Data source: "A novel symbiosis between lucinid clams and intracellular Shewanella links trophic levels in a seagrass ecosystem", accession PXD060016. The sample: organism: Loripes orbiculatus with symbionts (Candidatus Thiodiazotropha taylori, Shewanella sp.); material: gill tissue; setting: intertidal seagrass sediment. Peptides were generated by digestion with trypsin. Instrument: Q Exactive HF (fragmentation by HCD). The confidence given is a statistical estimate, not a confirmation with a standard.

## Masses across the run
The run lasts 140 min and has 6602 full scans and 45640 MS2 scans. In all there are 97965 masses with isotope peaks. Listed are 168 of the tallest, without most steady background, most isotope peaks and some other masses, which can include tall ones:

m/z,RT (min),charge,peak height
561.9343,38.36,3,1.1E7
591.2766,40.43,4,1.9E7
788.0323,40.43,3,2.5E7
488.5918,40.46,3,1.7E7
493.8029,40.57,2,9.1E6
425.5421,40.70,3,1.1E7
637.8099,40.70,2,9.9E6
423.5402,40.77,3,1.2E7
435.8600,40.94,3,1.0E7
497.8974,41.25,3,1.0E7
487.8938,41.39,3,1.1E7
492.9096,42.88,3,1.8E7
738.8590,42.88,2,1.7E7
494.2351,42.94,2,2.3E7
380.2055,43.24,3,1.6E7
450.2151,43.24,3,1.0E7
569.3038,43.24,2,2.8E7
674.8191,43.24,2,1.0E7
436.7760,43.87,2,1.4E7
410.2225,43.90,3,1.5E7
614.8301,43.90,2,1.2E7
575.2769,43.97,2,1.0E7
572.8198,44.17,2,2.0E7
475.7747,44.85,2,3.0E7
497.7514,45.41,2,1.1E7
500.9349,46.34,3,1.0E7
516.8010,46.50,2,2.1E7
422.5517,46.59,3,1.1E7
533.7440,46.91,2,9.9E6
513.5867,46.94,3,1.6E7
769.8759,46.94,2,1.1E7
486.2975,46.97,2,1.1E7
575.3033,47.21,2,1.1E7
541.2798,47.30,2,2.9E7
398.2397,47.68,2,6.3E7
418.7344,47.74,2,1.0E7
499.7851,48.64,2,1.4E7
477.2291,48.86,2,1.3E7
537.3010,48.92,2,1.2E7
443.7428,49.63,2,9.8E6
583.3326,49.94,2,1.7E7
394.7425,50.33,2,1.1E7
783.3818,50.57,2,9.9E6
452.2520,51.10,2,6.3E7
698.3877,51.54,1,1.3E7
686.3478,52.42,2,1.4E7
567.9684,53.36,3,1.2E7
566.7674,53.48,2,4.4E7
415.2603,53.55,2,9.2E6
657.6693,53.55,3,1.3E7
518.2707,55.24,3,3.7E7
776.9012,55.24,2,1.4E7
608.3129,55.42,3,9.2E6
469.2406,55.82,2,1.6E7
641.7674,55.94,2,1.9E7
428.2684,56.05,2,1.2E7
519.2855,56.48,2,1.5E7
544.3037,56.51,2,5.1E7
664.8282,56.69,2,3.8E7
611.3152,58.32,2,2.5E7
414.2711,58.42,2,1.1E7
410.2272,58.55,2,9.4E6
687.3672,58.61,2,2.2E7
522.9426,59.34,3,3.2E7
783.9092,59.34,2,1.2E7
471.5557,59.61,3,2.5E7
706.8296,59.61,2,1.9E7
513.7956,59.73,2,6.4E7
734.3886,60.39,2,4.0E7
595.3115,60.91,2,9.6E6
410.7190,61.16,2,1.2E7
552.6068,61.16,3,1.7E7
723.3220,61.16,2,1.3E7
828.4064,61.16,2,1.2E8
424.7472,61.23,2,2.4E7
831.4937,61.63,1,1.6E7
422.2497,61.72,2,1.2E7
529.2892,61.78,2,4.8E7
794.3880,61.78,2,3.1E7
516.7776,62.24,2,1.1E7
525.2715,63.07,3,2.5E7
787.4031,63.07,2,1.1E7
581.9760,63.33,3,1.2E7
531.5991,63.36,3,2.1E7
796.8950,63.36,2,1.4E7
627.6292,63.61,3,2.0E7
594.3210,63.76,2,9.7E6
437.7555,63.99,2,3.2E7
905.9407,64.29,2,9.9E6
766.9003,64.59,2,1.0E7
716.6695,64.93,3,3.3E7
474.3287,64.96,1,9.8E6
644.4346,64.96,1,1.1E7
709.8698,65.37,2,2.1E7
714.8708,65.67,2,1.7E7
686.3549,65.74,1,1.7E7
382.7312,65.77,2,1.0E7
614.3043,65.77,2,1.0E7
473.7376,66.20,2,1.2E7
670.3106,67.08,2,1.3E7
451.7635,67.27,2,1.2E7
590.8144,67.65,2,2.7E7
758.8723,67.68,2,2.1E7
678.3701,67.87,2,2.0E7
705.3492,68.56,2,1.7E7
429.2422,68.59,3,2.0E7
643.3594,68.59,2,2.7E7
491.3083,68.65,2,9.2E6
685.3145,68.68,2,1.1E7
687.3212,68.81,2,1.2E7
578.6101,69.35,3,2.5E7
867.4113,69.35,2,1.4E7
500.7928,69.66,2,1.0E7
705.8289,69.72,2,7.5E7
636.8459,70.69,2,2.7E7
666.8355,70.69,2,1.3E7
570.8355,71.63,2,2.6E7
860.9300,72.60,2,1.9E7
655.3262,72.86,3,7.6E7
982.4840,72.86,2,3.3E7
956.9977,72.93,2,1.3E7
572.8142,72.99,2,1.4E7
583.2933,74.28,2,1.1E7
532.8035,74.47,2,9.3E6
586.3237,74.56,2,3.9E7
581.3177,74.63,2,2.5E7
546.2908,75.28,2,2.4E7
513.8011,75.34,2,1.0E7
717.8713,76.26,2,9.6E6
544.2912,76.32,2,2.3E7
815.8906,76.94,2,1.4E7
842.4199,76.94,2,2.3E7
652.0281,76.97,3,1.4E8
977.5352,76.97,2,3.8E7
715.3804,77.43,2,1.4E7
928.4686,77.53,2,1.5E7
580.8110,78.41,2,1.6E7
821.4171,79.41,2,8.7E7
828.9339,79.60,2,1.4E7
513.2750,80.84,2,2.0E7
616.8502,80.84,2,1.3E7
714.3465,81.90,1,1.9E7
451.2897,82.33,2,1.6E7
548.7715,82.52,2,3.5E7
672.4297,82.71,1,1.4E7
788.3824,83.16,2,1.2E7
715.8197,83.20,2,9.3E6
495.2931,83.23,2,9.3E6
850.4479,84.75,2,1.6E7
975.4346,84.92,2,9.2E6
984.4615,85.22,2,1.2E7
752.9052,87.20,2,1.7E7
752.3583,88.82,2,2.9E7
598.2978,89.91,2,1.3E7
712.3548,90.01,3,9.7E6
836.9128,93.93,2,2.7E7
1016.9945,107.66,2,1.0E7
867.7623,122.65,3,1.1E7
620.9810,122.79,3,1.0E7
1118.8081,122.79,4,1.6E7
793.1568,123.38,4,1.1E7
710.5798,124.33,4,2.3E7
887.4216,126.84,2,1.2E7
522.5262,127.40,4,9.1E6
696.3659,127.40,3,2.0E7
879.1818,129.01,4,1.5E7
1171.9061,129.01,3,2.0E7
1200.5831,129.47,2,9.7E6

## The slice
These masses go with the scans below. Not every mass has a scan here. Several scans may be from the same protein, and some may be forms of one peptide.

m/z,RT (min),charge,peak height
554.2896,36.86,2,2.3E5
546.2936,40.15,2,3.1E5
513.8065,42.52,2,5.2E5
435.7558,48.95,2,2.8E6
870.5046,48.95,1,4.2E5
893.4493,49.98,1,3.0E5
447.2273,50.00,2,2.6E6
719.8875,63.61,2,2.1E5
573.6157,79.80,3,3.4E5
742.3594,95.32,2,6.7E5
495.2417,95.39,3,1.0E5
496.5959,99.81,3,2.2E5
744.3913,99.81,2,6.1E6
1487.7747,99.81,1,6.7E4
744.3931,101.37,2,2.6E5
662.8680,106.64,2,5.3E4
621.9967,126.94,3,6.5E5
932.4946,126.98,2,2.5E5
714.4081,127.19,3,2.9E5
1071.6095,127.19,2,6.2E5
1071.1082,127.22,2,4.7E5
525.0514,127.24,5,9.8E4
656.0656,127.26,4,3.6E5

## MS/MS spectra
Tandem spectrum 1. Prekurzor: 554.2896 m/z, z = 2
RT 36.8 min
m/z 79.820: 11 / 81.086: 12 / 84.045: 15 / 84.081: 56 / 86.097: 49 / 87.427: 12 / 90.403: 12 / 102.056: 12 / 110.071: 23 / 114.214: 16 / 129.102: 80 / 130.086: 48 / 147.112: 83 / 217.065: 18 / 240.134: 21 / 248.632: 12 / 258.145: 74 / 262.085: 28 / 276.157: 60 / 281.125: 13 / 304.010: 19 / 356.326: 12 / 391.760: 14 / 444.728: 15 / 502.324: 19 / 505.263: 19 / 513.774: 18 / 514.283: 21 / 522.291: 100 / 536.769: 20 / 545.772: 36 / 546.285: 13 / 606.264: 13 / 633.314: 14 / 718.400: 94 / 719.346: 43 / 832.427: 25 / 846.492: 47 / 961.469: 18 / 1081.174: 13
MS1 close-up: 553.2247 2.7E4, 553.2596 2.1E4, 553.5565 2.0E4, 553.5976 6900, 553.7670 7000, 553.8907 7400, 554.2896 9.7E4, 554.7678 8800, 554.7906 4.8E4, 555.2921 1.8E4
Likeliest peptide: M(+15.99)NKSELIEK (confidence 99%)
Marked peaks:
p-64^2 522.291
y(6) 718.400
y(1) 147.112
y(1)-18 129.102
y(2)-18 258.145
y(2) 276.157
immonium K-17 84.081
immonium L/I 86.097
y(1)-17 130.086
y(7) 846.492
b(6) 719.346
p-17^2 545.772
b(2) 262.085
b(7) 832.427
y(4) 502.324
b(8) 961.469
immonium E-18 84.045
b(5) 606.264
immonium E 102.056

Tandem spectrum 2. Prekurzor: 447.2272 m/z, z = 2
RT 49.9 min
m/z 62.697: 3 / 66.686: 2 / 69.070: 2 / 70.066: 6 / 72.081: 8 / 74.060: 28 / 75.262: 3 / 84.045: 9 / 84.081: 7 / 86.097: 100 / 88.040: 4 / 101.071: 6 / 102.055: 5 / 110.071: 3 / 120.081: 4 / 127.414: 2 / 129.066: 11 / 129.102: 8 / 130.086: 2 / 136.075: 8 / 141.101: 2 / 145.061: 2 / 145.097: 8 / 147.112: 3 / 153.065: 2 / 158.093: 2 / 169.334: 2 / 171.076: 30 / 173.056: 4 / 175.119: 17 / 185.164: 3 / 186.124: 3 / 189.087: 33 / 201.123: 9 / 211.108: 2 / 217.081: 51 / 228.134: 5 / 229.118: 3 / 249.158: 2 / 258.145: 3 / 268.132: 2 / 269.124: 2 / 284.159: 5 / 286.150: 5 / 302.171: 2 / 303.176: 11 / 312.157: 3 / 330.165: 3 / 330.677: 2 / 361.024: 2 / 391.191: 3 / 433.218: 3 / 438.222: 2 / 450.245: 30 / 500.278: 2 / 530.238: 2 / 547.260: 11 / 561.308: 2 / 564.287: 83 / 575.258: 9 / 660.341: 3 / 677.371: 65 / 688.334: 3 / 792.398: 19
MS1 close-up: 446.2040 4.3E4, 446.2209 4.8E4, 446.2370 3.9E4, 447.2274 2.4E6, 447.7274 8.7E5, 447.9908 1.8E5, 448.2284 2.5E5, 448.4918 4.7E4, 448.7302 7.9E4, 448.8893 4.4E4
Likeliest peptide: TDINFQR (confidence 99%)
Marked peaks:
immonium L/I 86.097
y(4) 564.287
y(5) 677.371
b(2) 217.081
a(2) 189.087
y(3) 450.245
a(1) 74.060
y(6) 792.398
y(1) 175.119
y(4)-17 547.260
y(2) 303.176
immonium Q-17 84.045
DI-28 internal 201.123
immonium Q 101.071
y(2)-17 286.150
IN internal 228.134
immonium F 120.081
immonium D 88.040
b(3)-18 312.157
b(3) 330.165
y(5)-17 660.341
y(3)-17 433.218
DI internal 229.118
p-18^2 438.222
a(3) 302.171
y(5)-17^2 330.677
y(1)-17 158.093

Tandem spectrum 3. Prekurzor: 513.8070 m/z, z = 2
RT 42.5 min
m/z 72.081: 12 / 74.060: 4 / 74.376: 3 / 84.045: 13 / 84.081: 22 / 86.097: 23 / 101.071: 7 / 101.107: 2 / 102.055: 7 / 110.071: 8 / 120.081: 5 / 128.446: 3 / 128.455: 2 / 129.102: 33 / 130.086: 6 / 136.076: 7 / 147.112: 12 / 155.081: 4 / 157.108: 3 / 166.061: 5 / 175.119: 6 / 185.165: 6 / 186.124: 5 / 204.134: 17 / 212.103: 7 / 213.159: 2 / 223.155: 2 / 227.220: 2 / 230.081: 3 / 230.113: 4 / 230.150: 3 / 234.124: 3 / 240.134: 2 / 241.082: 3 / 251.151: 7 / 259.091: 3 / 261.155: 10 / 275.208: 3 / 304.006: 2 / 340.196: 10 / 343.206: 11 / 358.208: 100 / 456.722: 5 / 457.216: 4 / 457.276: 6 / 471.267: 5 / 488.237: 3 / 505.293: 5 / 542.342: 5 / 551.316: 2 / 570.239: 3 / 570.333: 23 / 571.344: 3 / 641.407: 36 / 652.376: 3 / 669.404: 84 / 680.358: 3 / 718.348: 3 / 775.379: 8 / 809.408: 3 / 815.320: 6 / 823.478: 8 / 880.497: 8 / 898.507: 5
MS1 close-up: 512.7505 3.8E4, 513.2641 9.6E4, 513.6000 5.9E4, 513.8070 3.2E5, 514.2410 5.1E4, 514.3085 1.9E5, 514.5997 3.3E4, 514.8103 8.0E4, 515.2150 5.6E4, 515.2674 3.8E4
Likeliest peptide: RNSIVVPGGK (confidence 99%)
Marked peaks:
y(4) 358.208
b(6) 669.404
a(6) 641.407
y(1)-18 129.102
b(5) 570.333
immonium L/I 86.097
immonium K-17 84.081
y(2) 204.134
immonium V 72.081
y(1) 147.112
y(3) 261.155
y(4)-18 340.196
b(9) 880.497
b(8) 823.478
PGG internal 212.103
y(1)-17 130.086
y(5) 457.276
IV-28 internal 185.165
b(4) 471.267
y(2)-18 186.124
a(5) 542.342
p-17^2 505.293
PG internal 155.081
b(6)-17 652.376
IV internal 213.159
immonium K 101.107

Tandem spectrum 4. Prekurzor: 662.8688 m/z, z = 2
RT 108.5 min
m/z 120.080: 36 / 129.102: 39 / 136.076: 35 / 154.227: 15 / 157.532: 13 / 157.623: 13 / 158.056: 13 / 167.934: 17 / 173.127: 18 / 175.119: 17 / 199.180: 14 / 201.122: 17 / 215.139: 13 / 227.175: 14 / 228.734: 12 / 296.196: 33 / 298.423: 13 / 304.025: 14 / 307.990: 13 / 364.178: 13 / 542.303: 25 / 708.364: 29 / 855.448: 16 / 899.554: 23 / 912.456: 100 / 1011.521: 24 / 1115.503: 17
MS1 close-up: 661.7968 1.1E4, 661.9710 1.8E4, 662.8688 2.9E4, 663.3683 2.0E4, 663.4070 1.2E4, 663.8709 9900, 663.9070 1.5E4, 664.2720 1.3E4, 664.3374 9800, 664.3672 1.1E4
Likeliest peptide: ISLVGFGTFEVR (confidence 95%)
Marked peaks:
y(8) 912.456
immonium F 120.080
b(3)-18 296.196
y(6) 708.364
y(9) 1011.521
a(2) 173.127
y(1) 175.119
b(2) 201.122

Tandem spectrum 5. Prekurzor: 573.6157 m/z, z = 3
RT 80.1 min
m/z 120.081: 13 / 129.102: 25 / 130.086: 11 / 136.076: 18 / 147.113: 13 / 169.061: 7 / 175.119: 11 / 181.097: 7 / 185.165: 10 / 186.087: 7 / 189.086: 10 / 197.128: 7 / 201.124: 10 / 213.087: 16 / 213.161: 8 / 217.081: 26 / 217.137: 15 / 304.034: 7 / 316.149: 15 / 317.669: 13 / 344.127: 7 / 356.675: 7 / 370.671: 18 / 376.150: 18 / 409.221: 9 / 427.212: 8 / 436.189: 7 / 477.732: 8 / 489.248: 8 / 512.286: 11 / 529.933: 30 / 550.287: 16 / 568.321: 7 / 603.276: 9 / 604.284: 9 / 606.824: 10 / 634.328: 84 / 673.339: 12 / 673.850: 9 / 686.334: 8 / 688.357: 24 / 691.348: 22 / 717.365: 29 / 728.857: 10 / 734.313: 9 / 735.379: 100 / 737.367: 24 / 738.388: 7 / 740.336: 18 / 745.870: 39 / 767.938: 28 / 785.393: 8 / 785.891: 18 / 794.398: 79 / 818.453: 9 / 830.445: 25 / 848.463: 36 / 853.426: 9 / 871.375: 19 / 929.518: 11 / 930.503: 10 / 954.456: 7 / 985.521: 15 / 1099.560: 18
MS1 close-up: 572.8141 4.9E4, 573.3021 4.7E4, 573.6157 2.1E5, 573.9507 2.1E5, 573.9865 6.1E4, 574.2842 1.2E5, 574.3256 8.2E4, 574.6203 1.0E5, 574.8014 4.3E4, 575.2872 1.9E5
Likeliest peptide: MPDYINHITPQFSR (confidence 99%)
Marked peaks:
y(6) 735.379
y(5) 634.328
y(13)^2 794.398
y(12)^2 745.870
y(7) 848.463
y(13)^3 529.933
y(6)-18 717.365
y(7)-18 830.445
y(12)-17^2 737.367
y(11)^2 688.357
b(7) 871.375
PDYINH internal 740.336
PDY internal 376.150
y(9) 1099.560
immonium Y 136.076
y(13)-17^2 785.891
PD internal 213.087
y(9)^2 550.287
y(8) 985.521
immonium F 120.081
y(5)^2 317.669
y(1) 175.119
y(10)^2 606.824
y(3) 409.221
b(6) 734.313
PDYIN internal 603.276
y(13)-18^2 785.393
b(7)^2 436.189
b(3) 344.127

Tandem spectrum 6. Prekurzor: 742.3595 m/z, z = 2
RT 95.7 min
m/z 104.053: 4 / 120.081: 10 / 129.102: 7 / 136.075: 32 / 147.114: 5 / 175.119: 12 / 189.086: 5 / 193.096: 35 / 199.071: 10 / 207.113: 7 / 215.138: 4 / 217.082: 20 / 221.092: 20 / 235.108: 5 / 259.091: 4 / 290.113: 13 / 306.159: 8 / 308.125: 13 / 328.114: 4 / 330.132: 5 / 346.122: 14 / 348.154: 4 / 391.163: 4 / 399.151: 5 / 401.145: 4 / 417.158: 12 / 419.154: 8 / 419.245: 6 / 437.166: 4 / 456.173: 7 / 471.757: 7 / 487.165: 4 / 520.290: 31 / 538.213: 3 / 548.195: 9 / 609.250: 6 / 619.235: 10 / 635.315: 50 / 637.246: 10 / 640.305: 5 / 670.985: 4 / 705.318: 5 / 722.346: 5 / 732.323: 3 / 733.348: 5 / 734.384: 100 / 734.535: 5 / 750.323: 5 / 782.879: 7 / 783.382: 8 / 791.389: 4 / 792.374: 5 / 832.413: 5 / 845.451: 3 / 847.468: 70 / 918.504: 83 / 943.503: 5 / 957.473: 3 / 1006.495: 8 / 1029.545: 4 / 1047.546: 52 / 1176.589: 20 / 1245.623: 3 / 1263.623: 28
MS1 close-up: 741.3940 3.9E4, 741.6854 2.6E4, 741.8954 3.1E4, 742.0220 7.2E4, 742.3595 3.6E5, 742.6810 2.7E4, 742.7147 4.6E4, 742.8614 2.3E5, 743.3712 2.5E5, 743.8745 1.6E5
Likeliest peptide: GYSEEAIVDTIMR (confidence 99%)
Marked peaks:
y(6) 734.384
y(8) 918.504
y(7) 847.468
y(9) 1047.546
y(5) 635.315
a(2) 193.096
immonium Y 136.075
y(4) 520.290
y(11) 1263.623
b(2) 221.092
SE internal 217.082
y(10) 1176.589
SEE internal 346.122
b(3) 308.125
b(3)-18 290.113
y(1) 175.119
SEEA internal 417.158
SE-18 internal 199.071
b(6)-18 619.235
b(6) 637.246
b(5)-18 548.195
b(4)-18 419.154
y(2) 306.159
y(3) 419.245
a(6) 609.250
b(7) 750.323
p-18^2 733.348
SE-28 internal 189.086
SEE-18 internal 328.114
b(4) 437.166
immonium M 104.053
EE internal 259.091
TI internal 215.138
y(9)-18 1029.545
b(7)-18 732.323

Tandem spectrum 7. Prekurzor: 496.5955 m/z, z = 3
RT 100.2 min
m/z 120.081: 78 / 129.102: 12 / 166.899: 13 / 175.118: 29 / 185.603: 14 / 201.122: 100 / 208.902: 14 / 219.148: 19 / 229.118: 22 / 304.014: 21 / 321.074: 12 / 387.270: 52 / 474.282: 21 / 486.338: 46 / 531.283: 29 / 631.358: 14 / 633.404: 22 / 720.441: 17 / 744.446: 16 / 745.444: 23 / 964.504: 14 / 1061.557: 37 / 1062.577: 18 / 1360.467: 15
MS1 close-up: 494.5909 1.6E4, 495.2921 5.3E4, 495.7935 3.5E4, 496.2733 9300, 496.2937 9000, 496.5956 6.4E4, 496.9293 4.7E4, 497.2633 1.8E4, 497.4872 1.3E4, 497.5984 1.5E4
Likeliest peptide: DIPTPDESFVVIR (confidence 99%)
Marked peaks:
a(2) 201.122
immonium F 120.081
y(3) 387.270
y(4) 486.338
y(9) 1061.557
y(1) 175.118
y(9)^2 531.283
y(5) 633.404
b(2) 229.118
y(6) 720.441
y(8) 964.504

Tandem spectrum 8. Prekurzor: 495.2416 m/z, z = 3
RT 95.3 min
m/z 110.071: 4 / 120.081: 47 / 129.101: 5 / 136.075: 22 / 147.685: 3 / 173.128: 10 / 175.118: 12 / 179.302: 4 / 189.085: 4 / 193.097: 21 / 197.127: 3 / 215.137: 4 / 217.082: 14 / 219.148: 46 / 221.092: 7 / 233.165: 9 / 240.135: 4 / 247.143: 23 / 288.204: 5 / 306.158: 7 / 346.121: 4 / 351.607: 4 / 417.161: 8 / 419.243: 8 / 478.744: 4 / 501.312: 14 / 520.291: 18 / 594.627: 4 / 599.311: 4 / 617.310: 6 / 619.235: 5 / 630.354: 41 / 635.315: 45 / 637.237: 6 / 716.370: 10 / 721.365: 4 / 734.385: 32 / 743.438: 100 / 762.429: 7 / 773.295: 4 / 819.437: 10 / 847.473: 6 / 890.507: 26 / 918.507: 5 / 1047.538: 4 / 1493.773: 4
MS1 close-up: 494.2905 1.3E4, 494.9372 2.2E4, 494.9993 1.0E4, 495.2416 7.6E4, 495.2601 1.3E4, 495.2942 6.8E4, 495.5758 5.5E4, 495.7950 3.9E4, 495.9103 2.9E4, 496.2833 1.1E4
The same neutral mass as scan 6, at another charge and at about the same time. The peaks in common include scan 6's y(2), y(3), y(4), y(5), y(6), y(7), y(8) and y(9).
Likeliest peptide: GYSEEAIVDTIMR (confidence 99%)
Marked peaks:
y(5) 635.315
y(6) 734.385
immonium Y 136.075
a(2) 193.097
y(4) 520.291
y(1) 175.118
y(6)-18 716.370
SEEA internal 417.161
y(3) 419.243
y(2) 306.158
b(2) 221.092
y(5)-18 617.310
y(7) 847.473
b(6)-18 619.235
y(8) 918.507
SEE internal 346.121
y(9) 1047.538

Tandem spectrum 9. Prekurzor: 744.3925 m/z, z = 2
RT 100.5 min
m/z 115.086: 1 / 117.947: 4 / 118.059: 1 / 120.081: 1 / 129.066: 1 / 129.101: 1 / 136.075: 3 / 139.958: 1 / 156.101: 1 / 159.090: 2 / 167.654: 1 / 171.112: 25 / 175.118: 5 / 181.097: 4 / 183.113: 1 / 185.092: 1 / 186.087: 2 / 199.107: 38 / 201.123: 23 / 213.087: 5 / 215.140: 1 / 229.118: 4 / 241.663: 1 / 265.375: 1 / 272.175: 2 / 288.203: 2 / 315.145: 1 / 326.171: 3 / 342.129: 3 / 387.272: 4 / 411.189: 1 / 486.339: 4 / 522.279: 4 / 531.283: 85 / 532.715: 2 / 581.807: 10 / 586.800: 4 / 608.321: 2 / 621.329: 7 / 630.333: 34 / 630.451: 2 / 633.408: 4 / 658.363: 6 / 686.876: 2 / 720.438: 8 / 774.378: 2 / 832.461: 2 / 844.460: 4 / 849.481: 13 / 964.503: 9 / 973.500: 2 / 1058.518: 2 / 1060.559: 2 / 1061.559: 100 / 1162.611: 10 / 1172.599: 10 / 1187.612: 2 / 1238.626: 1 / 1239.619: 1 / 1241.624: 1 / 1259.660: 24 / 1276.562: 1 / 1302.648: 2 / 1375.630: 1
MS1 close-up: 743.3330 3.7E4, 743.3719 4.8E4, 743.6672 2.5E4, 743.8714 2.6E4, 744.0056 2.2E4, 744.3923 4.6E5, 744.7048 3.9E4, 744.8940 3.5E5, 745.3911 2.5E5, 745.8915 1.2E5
The same neutral mass as scan 7, at another charge and at about the same time. The peaks in common include scan 7's y(1), y(3), y(4), y(5), y(6), y(8), y(9) and y(9)^2.
Likeliest peptide: DIPTPDESFVVIR (confidence 99%)
Marked peaks:
y(9) 1061.559
y(9)^2 531.283
PT internal 199.107
y(11)^2 630.333
PT-28 internal 171.112
y(11) 1259.660
a(2) 201.123
y(7) 849.481
y(10) 1162.611
y(10)^2 581.807
y(8) 964.503
y(6) 720.438
y(11)-18^2 621.329
y(1) 175.118
PD internal 213.087
b(2) 229.118
y(3) 387.272
y(5) 633.408
y(9)-18^2 522.279
PT-18 internal 181.097
y(4) 486.339
PDE internal 342.129
b(3) 326.171
y(12)^2 686.876
y(7)-17 832.461
y(2) 288.203
PD-28 internal 185.092
immonium F 120.081
PTPD internal 411.189

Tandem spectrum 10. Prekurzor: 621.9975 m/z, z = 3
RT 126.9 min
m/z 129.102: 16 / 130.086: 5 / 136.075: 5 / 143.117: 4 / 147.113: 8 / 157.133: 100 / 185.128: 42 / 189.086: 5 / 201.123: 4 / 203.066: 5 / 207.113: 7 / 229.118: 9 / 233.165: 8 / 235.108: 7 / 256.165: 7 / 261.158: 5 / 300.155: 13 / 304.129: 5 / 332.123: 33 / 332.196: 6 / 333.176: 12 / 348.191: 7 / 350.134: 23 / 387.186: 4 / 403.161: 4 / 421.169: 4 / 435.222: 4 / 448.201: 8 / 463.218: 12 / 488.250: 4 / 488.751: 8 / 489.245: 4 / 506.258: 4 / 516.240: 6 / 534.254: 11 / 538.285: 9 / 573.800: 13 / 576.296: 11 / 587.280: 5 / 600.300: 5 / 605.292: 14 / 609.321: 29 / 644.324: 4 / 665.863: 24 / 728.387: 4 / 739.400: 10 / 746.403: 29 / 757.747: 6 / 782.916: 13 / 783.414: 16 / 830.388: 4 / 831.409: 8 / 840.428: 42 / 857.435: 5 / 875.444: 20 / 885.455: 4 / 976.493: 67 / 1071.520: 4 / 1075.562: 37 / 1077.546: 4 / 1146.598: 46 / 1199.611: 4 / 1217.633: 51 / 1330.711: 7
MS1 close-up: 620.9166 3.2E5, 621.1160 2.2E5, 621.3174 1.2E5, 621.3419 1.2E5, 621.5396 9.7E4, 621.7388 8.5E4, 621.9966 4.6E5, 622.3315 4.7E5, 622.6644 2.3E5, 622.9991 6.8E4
Likeliest peptide: none found

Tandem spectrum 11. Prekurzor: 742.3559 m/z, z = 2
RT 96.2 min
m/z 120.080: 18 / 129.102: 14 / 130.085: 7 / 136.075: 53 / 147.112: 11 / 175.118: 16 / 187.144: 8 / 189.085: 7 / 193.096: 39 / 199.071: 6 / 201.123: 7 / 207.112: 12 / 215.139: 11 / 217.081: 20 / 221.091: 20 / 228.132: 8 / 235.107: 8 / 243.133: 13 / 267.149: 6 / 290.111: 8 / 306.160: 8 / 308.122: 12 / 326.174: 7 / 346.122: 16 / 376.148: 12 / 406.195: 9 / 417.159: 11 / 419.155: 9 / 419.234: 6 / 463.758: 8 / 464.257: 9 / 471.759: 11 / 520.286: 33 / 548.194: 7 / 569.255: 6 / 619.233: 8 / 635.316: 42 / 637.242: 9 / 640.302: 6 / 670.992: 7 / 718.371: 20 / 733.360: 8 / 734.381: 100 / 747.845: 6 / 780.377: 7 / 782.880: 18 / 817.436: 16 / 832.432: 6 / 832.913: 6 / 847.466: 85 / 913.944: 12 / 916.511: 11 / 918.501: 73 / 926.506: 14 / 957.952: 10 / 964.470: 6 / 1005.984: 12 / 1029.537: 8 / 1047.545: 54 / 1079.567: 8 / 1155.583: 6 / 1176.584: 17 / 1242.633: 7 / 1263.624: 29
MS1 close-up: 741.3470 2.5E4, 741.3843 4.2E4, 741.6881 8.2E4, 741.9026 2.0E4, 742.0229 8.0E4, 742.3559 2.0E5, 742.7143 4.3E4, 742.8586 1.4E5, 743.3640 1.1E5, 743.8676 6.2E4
The same neutral mass as scan 8, at another charge. The peaks in common include scan 8's y(1), y(2), y(4), y(5), y(6), y(7), y(8) and y(9).
Likeliest peptide: GYSEEAIVDTIMR (confidence 99%)
Marked peaks:
y(6) 734.381
y(7) 847.466
y(8) 918.501
y(9) 1047.545
immonium Y 136.075
y(5) 635.316
a(2) 193.096
y(4) 520.286
y(11) 1263.624
SE internal 217.081
b(2) 221.091
y(10) 1176.584
SEE internal 346.122
y(1) 175.118
b(3) 308.122
SEEA internal 417.159
TI internal 215.139
b(4)-18 419.155
b(6) 637.242
b(3)-18 290.111
TI-28 internal 187.144
y(9)-18 1029.537
b(6)-18 619.233
y(2) 306.160
b(5)-18 548.194
SE-28 internal 189.085
SE-18 internal 199.071

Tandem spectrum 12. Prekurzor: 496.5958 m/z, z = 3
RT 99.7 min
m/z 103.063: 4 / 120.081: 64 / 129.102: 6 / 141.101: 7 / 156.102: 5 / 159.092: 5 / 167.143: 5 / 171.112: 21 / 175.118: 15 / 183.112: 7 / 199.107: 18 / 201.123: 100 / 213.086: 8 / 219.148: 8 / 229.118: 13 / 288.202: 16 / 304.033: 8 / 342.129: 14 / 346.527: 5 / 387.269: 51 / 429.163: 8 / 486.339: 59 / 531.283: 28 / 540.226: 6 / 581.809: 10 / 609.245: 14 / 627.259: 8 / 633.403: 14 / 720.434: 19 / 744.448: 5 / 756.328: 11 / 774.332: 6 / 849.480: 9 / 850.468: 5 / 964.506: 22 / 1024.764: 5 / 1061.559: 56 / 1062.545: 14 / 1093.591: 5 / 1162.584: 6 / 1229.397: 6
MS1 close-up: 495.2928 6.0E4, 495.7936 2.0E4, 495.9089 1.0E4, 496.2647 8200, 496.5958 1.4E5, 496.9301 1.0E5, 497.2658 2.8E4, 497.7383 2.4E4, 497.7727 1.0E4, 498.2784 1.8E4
The same precursor as scan 7 and at about the same time. Recurring here: that scan's y(1), y(3), y(4), y(5), y(6), y(8), y(9) and y(9)^2.
Likeliest peptide: DIPTPDESFVVIR (confidence 99%)
Marked peaks:
a(2) 201.123
immonium F 120.081
y(4) 486.339
y(9) 1061.559
y(3) 387.269
y(9)^2 531.283
y(8) 964.506
PT-28 internal 171.112
y(6) 720.434
PT internal 199.107
y(2) 288.202
y(1) 175.118
y(5) 633.403
PDE internal 342.129
b(2) 229.118
y(10)^2 581.809
y(7) 849.480
PD internal 213.086
PDES internal 429.163
PTPDES internal 627.259
PTPDE internal 540.226

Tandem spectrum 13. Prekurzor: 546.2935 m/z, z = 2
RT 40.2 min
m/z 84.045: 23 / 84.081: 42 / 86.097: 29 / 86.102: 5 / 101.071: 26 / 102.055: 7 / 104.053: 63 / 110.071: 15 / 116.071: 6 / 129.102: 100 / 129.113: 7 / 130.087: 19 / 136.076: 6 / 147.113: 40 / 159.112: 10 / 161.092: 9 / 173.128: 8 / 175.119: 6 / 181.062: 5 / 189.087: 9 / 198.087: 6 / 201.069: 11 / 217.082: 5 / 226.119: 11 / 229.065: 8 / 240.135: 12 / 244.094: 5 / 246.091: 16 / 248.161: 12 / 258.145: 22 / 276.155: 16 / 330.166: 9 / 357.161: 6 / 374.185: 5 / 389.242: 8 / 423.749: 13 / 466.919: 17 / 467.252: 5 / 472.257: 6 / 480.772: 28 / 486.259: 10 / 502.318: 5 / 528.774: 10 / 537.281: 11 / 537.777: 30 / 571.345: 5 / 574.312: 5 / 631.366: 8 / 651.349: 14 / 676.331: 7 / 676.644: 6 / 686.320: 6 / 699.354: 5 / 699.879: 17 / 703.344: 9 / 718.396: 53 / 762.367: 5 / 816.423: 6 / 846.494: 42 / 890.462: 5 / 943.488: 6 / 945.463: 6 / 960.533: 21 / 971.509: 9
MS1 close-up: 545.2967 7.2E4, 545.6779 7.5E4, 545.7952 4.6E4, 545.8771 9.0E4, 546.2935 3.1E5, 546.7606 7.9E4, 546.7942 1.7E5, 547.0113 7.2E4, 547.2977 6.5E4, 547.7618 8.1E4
Compared with scan 1, this peptide measures about 15.99 Da lighter. Shared peaks include that scan's y(1), y(2), y(4), y(6) and y(7). Shifted by that mass: that scan's b(2) to 246.091, b(6) to 703.344, b(7) to 816.423, b(8) to 945.463.
Likeliest peptide: MNKSELIEK (confidence 99%)
Marked peaks:
y(1)-18 129.102
immonium M 104.053
y(6) 718.396
y(7) 846.494
immonium K-17 84.081
y(1) 147.113
p-17^2 537.777
immonium L/I 86.097
y(8)^2 480.772
immonium E-18 84.045
y(2)-18 258.145
y(8) 960.533
y(1)-17 130.087
y(2) 276.155
b(2) 246.091
y(7)^2 423.749
p-18^2 537.281
b(6) 703.344
SEL internal 330.166
SE-28 internal 189.087
b(2)-17 229.065
y(3) 389.242
y(5) 631.366
immonium E 102.055
b(8) 945.463
b(6)-17 686.320
b(3)-17 357.161
y(8)-17^2 472.257
b(7) 816.423
y(4) 502.318
SE internal 217.082
b(3) 374.185

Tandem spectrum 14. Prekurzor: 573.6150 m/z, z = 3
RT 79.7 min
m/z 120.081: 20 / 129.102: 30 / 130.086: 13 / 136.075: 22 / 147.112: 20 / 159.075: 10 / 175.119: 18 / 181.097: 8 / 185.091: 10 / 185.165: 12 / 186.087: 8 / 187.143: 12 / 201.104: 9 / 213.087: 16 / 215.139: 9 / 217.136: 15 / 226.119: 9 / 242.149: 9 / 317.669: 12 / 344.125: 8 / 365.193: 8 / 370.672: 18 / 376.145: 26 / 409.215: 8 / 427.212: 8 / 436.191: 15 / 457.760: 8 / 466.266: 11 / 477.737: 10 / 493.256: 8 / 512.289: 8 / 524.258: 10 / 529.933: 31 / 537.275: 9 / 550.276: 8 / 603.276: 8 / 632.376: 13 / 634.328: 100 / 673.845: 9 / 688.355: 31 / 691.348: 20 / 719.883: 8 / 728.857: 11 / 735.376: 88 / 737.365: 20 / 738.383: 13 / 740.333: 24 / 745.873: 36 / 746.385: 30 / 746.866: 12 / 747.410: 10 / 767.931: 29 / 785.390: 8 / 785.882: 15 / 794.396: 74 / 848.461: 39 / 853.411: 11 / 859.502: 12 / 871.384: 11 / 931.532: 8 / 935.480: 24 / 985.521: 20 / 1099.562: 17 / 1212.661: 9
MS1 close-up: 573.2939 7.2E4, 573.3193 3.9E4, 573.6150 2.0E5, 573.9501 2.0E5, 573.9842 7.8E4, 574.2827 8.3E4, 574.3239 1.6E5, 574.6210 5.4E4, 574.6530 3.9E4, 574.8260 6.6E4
Same precursor as scan 5 and at about the same time. The peaks in common include that scan's y(7), y(8), y(9), y(9)^2, y(11)^2, y(12)^2, y(13)^2 and y(13)^3.
Likeliest peptide: MPDYINHITPQFSR (confidence 99%)
Marked peaks:
y(5) 634.328
y(6) 735.376
y(13)^2 794.396
y(7) 848.461
y(12)^2 745.873
y(13)^3 529.933
y(11)^2 688.355
PDYINH internal 740.333
immonium Y 136.075
y(8) 985.521
immonium F 120.081
y(12)-17^2 737.365
y(1) 175.119
y(9) 1099.562
PD internal 213.087
y(13)-17^2 785.882
b(7)^2 436.191
IT-28 internal 187.143
y(5)^2 317.669
b(7) 871.384
PD-28 internal 185.091
a(2) 201.104
PQ internal 226.119
IT internal 215.139
y(4) 537.275
y(10) 1212.661
y(13)-18^2 785.390
PDYIN internal 603.276
y(9)^2 550.276
INH internal 365.193
y(8)^2 493.256
y(3) 409.215
b(3) 344.125

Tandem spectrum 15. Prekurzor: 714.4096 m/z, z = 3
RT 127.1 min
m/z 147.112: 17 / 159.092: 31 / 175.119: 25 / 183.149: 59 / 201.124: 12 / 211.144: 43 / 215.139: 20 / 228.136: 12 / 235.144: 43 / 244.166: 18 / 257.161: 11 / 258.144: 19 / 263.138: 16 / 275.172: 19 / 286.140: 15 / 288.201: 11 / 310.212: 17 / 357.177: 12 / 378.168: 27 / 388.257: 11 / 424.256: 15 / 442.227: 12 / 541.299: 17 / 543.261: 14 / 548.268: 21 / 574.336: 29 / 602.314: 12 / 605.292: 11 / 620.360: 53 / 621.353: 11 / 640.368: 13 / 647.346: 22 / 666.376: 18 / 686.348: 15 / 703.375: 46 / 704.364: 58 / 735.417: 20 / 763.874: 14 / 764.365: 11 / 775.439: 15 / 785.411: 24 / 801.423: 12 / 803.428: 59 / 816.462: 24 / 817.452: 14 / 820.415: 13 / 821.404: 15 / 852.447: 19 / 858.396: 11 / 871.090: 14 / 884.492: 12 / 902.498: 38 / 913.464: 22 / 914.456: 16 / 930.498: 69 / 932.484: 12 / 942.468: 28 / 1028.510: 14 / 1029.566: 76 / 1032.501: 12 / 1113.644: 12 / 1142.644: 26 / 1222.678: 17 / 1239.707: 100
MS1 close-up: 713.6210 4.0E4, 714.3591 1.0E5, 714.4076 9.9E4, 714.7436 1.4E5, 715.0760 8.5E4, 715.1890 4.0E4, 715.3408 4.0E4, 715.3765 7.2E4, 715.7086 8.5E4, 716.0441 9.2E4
Likeliest peptide: YVDLGVGVVPIVNLEWIQK (confidence 90%)
Marked peaks:
y(10) 1239.707
y(8) 1029.566
y(7) 930.498
b(8) 803.428
PI-28 internal 183.149
b(7) 704.364
y(10)^2 620.360
y(5) 703.375
a(2) 235.144
PI internal 211.144
b(9) 902.498
immonium W 159.092
y(4) 574.336
b(3) 378.168
y(9) 1142.644
b(8)-18 785.411
y(6) 816.462
b(6) 647.346
y(7)-17 913.464
b(5) 548.268
y(2) 275.172
y(2)-17 258.144
VPI internal 310.212
y(1) 147.112
y(10)-17 1222.678
b(2) 263.138
PIVN internal 424.256
DLG internal 286.140
b(7)-18 686.348
a(8) 775.439
NLE internal 357.177
b(9)-18 884.492
NL internal 228.136
y(2)-18 257.161
y(3) 388.257

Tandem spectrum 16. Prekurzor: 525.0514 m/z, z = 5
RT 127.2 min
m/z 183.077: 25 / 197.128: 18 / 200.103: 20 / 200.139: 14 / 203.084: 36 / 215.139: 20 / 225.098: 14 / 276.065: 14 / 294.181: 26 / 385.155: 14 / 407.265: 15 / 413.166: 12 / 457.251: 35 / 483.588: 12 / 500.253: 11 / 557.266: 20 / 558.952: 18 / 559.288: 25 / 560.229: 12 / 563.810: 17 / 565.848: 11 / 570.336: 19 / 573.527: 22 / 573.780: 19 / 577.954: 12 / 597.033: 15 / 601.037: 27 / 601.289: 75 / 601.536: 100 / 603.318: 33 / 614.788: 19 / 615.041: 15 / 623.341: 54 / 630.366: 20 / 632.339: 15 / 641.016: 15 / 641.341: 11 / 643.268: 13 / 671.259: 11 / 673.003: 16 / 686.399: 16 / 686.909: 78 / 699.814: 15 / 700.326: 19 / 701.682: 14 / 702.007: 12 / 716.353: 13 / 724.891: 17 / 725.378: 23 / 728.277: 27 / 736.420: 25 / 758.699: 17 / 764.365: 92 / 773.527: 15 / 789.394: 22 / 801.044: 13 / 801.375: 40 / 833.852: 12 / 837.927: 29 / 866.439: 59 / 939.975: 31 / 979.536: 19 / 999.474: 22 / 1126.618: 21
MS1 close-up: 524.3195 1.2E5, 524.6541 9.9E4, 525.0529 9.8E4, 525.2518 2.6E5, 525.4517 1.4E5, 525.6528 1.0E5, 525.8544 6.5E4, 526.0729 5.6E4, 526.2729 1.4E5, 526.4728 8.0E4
Likeliest peptide: MAQGMSHFGPEANHFDKISELFK (confidence 99%)
Marked peaks:
y(20)^3 764.365
y(15)^2 866.439
y(5) 623.341
b(2) 203.084
y(16)^2 939.975
y(14)^2 837.927
y(2) 294.181
y(6) 736.420
y(14)^3 iso1 559.288
y(13)^2 789.394
y(9) 1126.618
y(8) 979.536
y(14)^3 558.952
y(9)^2 563.810
y(12)^2 724.891
y(3) 407.265
y(10)^2 632.339
y(18)^3 701.682
y(15)^3 577.954
y(12)^3 483.588
b(13)-17^2 671.259

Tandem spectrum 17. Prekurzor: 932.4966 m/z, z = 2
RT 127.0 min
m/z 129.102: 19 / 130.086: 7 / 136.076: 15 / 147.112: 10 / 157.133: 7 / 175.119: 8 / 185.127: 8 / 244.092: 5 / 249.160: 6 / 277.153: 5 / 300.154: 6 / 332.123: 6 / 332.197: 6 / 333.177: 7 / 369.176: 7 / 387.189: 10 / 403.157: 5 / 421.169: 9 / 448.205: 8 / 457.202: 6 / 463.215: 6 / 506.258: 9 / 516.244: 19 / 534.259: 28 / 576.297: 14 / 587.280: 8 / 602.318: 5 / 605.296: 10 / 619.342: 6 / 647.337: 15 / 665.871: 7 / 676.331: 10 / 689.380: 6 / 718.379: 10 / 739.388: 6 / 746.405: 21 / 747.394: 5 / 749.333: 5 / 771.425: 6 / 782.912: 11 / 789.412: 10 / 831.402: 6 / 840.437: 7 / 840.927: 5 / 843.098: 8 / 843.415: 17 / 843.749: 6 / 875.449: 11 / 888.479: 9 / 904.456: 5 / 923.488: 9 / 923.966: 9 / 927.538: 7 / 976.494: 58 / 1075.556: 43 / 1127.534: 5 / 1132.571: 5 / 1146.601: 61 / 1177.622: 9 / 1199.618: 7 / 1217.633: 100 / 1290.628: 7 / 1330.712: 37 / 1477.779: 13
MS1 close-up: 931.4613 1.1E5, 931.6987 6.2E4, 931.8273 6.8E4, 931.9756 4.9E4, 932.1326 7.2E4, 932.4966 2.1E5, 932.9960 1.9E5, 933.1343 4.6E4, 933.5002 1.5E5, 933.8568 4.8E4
Likeliest peptide: not identified

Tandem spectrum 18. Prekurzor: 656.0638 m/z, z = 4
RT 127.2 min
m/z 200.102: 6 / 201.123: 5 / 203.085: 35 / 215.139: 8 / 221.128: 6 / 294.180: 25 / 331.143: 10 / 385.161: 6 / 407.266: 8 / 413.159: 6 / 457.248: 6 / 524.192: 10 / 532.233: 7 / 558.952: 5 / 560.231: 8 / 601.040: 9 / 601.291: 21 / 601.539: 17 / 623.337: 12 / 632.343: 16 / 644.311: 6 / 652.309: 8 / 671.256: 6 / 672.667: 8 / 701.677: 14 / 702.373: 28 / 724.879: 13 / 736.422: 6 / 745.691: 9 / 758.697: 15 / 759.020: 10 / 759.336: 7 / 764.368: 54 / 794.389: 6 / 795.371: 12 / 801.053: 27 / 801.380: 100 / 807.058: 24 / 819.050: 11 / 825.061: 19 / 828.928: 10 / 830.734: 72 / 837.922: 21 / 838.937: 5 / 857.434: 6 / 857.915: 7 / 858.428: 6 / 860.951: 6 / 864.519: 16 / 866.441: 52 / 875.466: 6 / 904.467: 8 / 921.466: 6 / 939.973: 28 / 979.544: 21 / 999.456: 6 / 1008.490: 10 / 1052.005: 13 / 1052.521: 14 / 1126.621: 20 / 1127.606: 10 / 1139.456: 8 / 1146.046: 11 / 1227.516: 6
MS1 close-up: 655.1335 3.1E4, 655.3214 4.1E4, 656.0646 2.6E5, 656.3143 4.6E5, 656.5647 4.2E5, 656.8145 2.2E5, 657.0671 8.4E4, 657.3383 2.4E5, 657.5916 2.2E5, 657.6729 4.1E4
The same neutral mass as scan 16, in a different charge state and at about the same time. Shared peaks include that scan's y(10)^2, y(12)^2, y(14)^2, y(14)^3, y(15)^2, y(16)^2, y(18)^3 and y(20)^3.
Likeliest peptide: MAQGMSHFGPEANHFDKISELFK (confidence 99%)
Marked peaks:
y(22)^3 830.734
y(20)^3 764.368
y(15)^2 866.441
b(2) 203.085
y(16)^2 939.973
y(2) 294.180
y(21)^3 807.058
y(14)^2 837.922
y(8) 979.544
y(9) 1126.621
y(10)^2 632.343
y(7) 864.519
y(18)^3 701.677
y(18)^2 1052.005
y(12)^2 724.879
y(5) 623.337
y(20)^2 1146.046
b(3) 331.143
y(14)-18^2 828.928
y(17)^2 1008.490
y(3) 407.266
y(17)^3 672.667
y(15)-17^2 857.915
y(6) 736.422
y(15)-18^2 857.434
AQ internal 200.102
b(12)-17 1227.516
GMSH internal 413.159
y(14)^3 558.952
IS internal 201.123

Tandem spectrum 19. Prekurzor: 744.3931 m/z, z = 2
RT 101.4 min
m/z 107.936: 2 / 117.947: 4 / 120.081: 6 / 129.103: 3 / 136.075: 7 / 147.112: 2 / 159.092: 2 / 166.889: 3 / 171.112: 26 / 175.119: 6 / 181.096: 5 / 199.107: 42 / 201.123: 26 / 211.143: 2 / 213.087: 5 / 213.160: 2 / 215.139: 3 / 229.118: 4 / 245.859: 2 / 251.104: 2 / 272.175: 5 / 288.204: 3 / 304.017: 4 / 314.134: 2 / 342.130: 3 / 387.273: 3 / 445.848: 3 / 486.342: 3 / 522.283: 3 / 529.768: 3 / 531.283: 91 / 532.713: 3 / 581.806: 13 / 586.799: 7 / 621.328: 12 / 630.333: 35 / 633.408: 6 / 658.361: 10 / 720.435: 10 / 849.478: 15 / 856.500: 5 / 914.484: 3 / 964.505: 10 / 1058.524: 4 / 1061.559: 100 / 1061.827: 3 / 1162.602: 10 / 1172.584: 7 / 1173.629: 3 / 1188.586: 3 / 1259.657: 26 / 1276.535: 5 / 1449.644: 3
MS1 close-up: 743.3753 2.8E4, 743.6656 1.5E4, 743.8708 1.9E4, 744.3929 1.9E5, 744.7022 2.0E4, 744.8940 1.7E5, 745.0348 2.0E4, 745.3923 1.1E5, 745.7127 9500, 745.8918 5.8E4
Same precursor as scan 9. Shared peaks include scan 9's y(7), y(8), y(9), y(9)^2, y(10), y(10)^2, y(11) and y(11)^2.
Likeliest peptide: DIPTPDESFVVIR (confidence 99%)
Marked peaks:
y(9) 1061.559
y(9)^2 531.283
PT internal 199.107
y(11)^2 630.333
y(11) 1259.657
PT-28 internal 171.112
a(2) 201.123
y(7) 849.478
y(10)^2 581.806
y(11)-18^2 621.328
y(6) 720.435
y(10) 1162.602
y(8) 964.505
y(5) 633.408
immonium F 120.081
y(1) 175.119
PD internal 213.087
PT-18 internal 181.096
b(2) 229.118
PDE internal 342.130
y(9)-18^2 522.283
y(3) 387.273
y(4) 486.342
y(2) 288.204
VI internal 213.160
IP internal 211.143
TPD internal 314.134

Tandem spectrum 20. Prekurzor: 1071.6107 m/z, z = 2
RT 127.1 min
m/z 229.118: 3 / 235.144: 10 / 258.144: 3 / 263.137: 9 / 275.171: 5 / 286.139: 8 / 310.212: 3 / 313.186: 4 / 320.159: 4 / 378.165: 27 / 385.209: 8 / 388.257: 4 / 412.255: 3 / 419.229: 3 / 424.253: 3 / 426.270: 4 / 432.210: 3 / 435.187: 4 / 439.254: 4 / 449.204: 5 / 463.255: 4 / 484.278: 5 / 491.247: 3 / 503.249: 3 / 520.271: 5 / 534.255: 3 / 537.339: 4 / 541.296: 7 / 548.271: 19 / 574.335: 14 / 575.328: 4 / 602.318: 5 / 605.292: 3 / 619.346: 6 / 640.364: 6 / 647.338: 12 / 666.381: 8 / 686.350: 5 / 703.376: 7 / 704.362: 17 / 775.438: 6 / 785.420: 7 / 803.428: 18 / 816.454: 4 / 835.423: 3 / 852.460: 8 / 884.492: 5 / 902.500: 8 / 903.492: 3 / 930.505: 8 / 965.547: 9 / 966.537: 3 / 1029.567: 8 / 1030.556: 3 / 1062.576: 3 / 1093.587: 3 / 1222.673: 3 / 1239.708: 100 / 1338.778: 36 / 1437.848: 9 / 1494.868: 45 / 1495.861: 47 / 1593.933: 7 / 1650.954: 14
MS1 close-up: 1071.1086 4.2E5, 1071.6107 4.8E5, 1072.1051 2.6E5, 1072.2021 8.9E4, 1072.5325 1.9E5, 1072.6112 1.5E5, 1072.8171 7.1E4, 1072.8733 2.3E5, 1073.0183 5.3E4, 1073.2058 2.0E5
Likeliest peptide: YVDLGVGVVPIVNLEWIQK selected as M+1 (confidence 99%)
Marked peaks:
y(10) 1239.708
y(13) iso1 1495.861
y(13) 1494.868
y(11) 1338.778
b(3) 378.165
b(5) 548.271
b(8) 803.428
b(7) 704.362
y(4) 574.335
y(15) 1650.954
b(6) 647.338
a(2) 235.144
y(12) 1437.848
b(2) 263.137
DLG internal 286.139
y(7) 930.505
PIVNLE internal 666.381
VDLG internal 385.209
b(9) 902.500
y(8) 1029.567
b(8)-18 785.420
y(14) 1593.933
y(5) 703.376
a(8) 775.438
a(6) 619.346
b(7)-18 686.350
b(9)-18 884.492
y(2) 275.171
a(4) 463.255
y(3) 388.257
y(6) 816.454
PIVNL internal 537.339
GVGV internal 313.186
y(2)-17 258.144
y(10)-17 1222.673
VPI internal 310.212
b(4) 491.247
PIVN internal 424.253
DL internal 229.118

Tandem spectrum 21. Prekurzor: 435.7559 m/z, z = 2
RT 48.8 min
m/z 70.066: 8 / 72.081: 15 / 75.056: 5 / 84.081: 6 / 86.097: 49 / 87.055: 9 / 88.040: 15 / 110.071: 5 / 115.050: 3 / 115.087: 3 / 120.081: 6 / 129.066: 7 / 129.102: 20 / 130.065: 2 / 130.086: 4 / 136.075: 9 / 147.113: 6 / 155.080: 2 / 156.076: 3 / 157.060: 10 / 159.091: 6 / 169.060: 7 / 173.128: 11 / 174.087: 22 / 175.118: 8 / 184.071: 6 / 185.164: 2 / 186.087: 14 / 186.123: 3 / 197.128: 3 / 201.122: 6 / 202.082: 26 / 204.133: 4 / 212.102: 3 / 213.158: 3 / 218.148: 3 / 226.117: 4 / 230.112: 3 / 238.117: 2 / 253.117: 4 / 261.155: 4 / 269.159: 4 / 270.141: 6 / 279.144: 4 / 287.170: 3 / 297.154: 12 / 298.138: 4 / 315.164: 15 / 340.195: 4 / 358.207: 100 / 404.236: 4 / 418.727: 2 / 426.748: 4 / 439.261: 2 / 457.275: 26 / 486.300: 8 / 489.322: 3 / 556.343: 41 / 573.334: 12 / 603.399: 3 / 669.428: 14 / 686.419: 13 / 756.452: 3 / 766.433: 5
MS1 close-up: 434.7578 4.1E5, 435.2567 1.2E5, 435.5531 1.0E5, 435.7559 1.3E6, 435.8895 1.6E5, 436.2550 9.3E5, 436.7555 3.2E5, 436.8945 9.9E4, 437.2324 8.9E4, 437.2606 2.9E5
Compared with scan 3, this peptide measures about 156.10 Da lighter. Shared peaks include that scan's y(1), y(2), y(3), y(4) and y(5). Shifted by that mass: that scan's b(4) to 315.164 (b(3) here).
Likeliest peptide: NSIVVPGGK (confidence 99%)
Marked peaks:
y(4) 358.207
immonium L/I 86.097
y(6) 556.343
b(2) 202.082
y(5) 457.275
a(2) 174.087
y(1)-18 129.102
b(3) 315.164
immonium V 72.081
y(7) 669.428
b(3)-18 297.154
SI-28 internal 173.128
a(1) 87.055
immonium P 70.066
SI internal 201.122
b(2)-18 184.071
immonium K-17 84.081
y(1) 147.113
y(2) 204.133
y(4)-18 340.195
p-18^2 426.748
b(3)-17 298.138
y(1)-17 130.086
y(3) 261.155
IV internal 213.158
PGG internal 212.102
GG internal 115.050
y(8) 756.452
y(2)-18 186.123
VP internal 197.128
a(3) 287.170
PG internal 155.080
IV-28 internal 185.164

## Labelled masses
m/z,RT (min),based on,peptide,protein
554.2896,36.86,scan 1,M(+15.99)NKSELIEK,NS1 (A0A380C6A2)
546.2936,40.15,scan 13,MNKSELIEK,NS1 (A0A380C6A2)
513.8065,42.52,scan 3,RNSIVVPGGK,Phosphoribulokinase (A0A9E4KE05)
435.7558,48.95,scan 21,NSIVVPGGK,Phosphoribulokinase (A0A9E4KE05)
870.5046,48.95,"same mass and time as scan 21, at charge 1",NSIVVPGGK,Phosphoribulokinase (A0A9E4KE05)
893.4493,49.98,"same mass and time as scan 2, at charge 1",TDINFQR,Phosphoribulokinase (A0A9E4KE05)
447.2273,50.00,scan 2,TDINFQR,Phosphoribulokinase (A0A9E4KE05)
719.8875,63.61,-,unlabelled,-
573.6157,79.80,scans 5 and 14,MPDYINHITPQFSR,Phosphoribulokinase (A0A9E4KE05)
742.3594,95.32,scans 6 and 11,GYSEEAIVDTIMR,Phosphoribulokinase (A0A9E4KE05)
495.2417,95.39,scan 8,GYSEEAIVDTIMR,Phosphoribulokinase (A0A9E4KE05)
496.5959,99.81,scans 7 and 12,DIPTPDESFVVIR,Phosphoribulokinase (A0A9E4KE05)
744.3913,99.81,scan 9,DIPTPDESFVVIR,Phosphoribulokinase (A0A9E4KE05)
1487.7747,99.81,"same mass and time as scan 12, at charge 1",DIPTPDESFVVIR,Phosphoribulokinase (A0A9E4KE05)
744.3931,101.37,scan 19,DIPTPDESFVVIR,Phosphoribulokinase (A0A9E4KE05)
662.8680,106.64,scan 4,ISLVGFGTFEVR,NS1 (A0A380C6A2)
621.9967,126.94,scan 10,unlabelled,-
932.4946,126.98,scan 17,unlabelled,-
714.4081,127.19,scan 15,YVDLGVGVVPIVNLEWIQK,Phosphoribulokinase (A0A9E4KE05)
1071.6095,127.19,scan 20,YVDLGVGVVPIVNLEWIQK selected as M+1,Phosphoribulokinase (A0A9E4KE05)
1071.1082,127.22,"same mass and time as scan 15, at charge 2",YVDLGVGVVPIVNLEWIQK,Phosphoribulokinase (A0A9E4KE05)
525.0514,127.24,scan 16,MAQGMSHFGPEANHFDKISELFK,Phosphoribulokinase (A0A9E4KE05)
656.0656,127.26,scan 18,MAQGMSHFGPEANHFDKISELFK,Phosphoribulokinase (A0A9E4KE05)

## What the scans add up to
- Scans 1, 4 and 13: 2 peptides of NS1 (hupB_2, A0A380C6A2, Shewanella algae). These scans cover residues 12-20 and 53-64 of its 101 residues.
- Scans 2, 3, 5, 6, 7, 8, 9, 11, 12, 14, 15, 16, 18, 19, 20 and 21: 8 peptides of Phosphoribulokinase (JAZ07_12800, A0A9E4KE05, Candidatus Thiodiazotropha). These scans cover residues 56-78, 146-164, 173-185, 187-207, 221-233 and 259-268 of its 290 residues.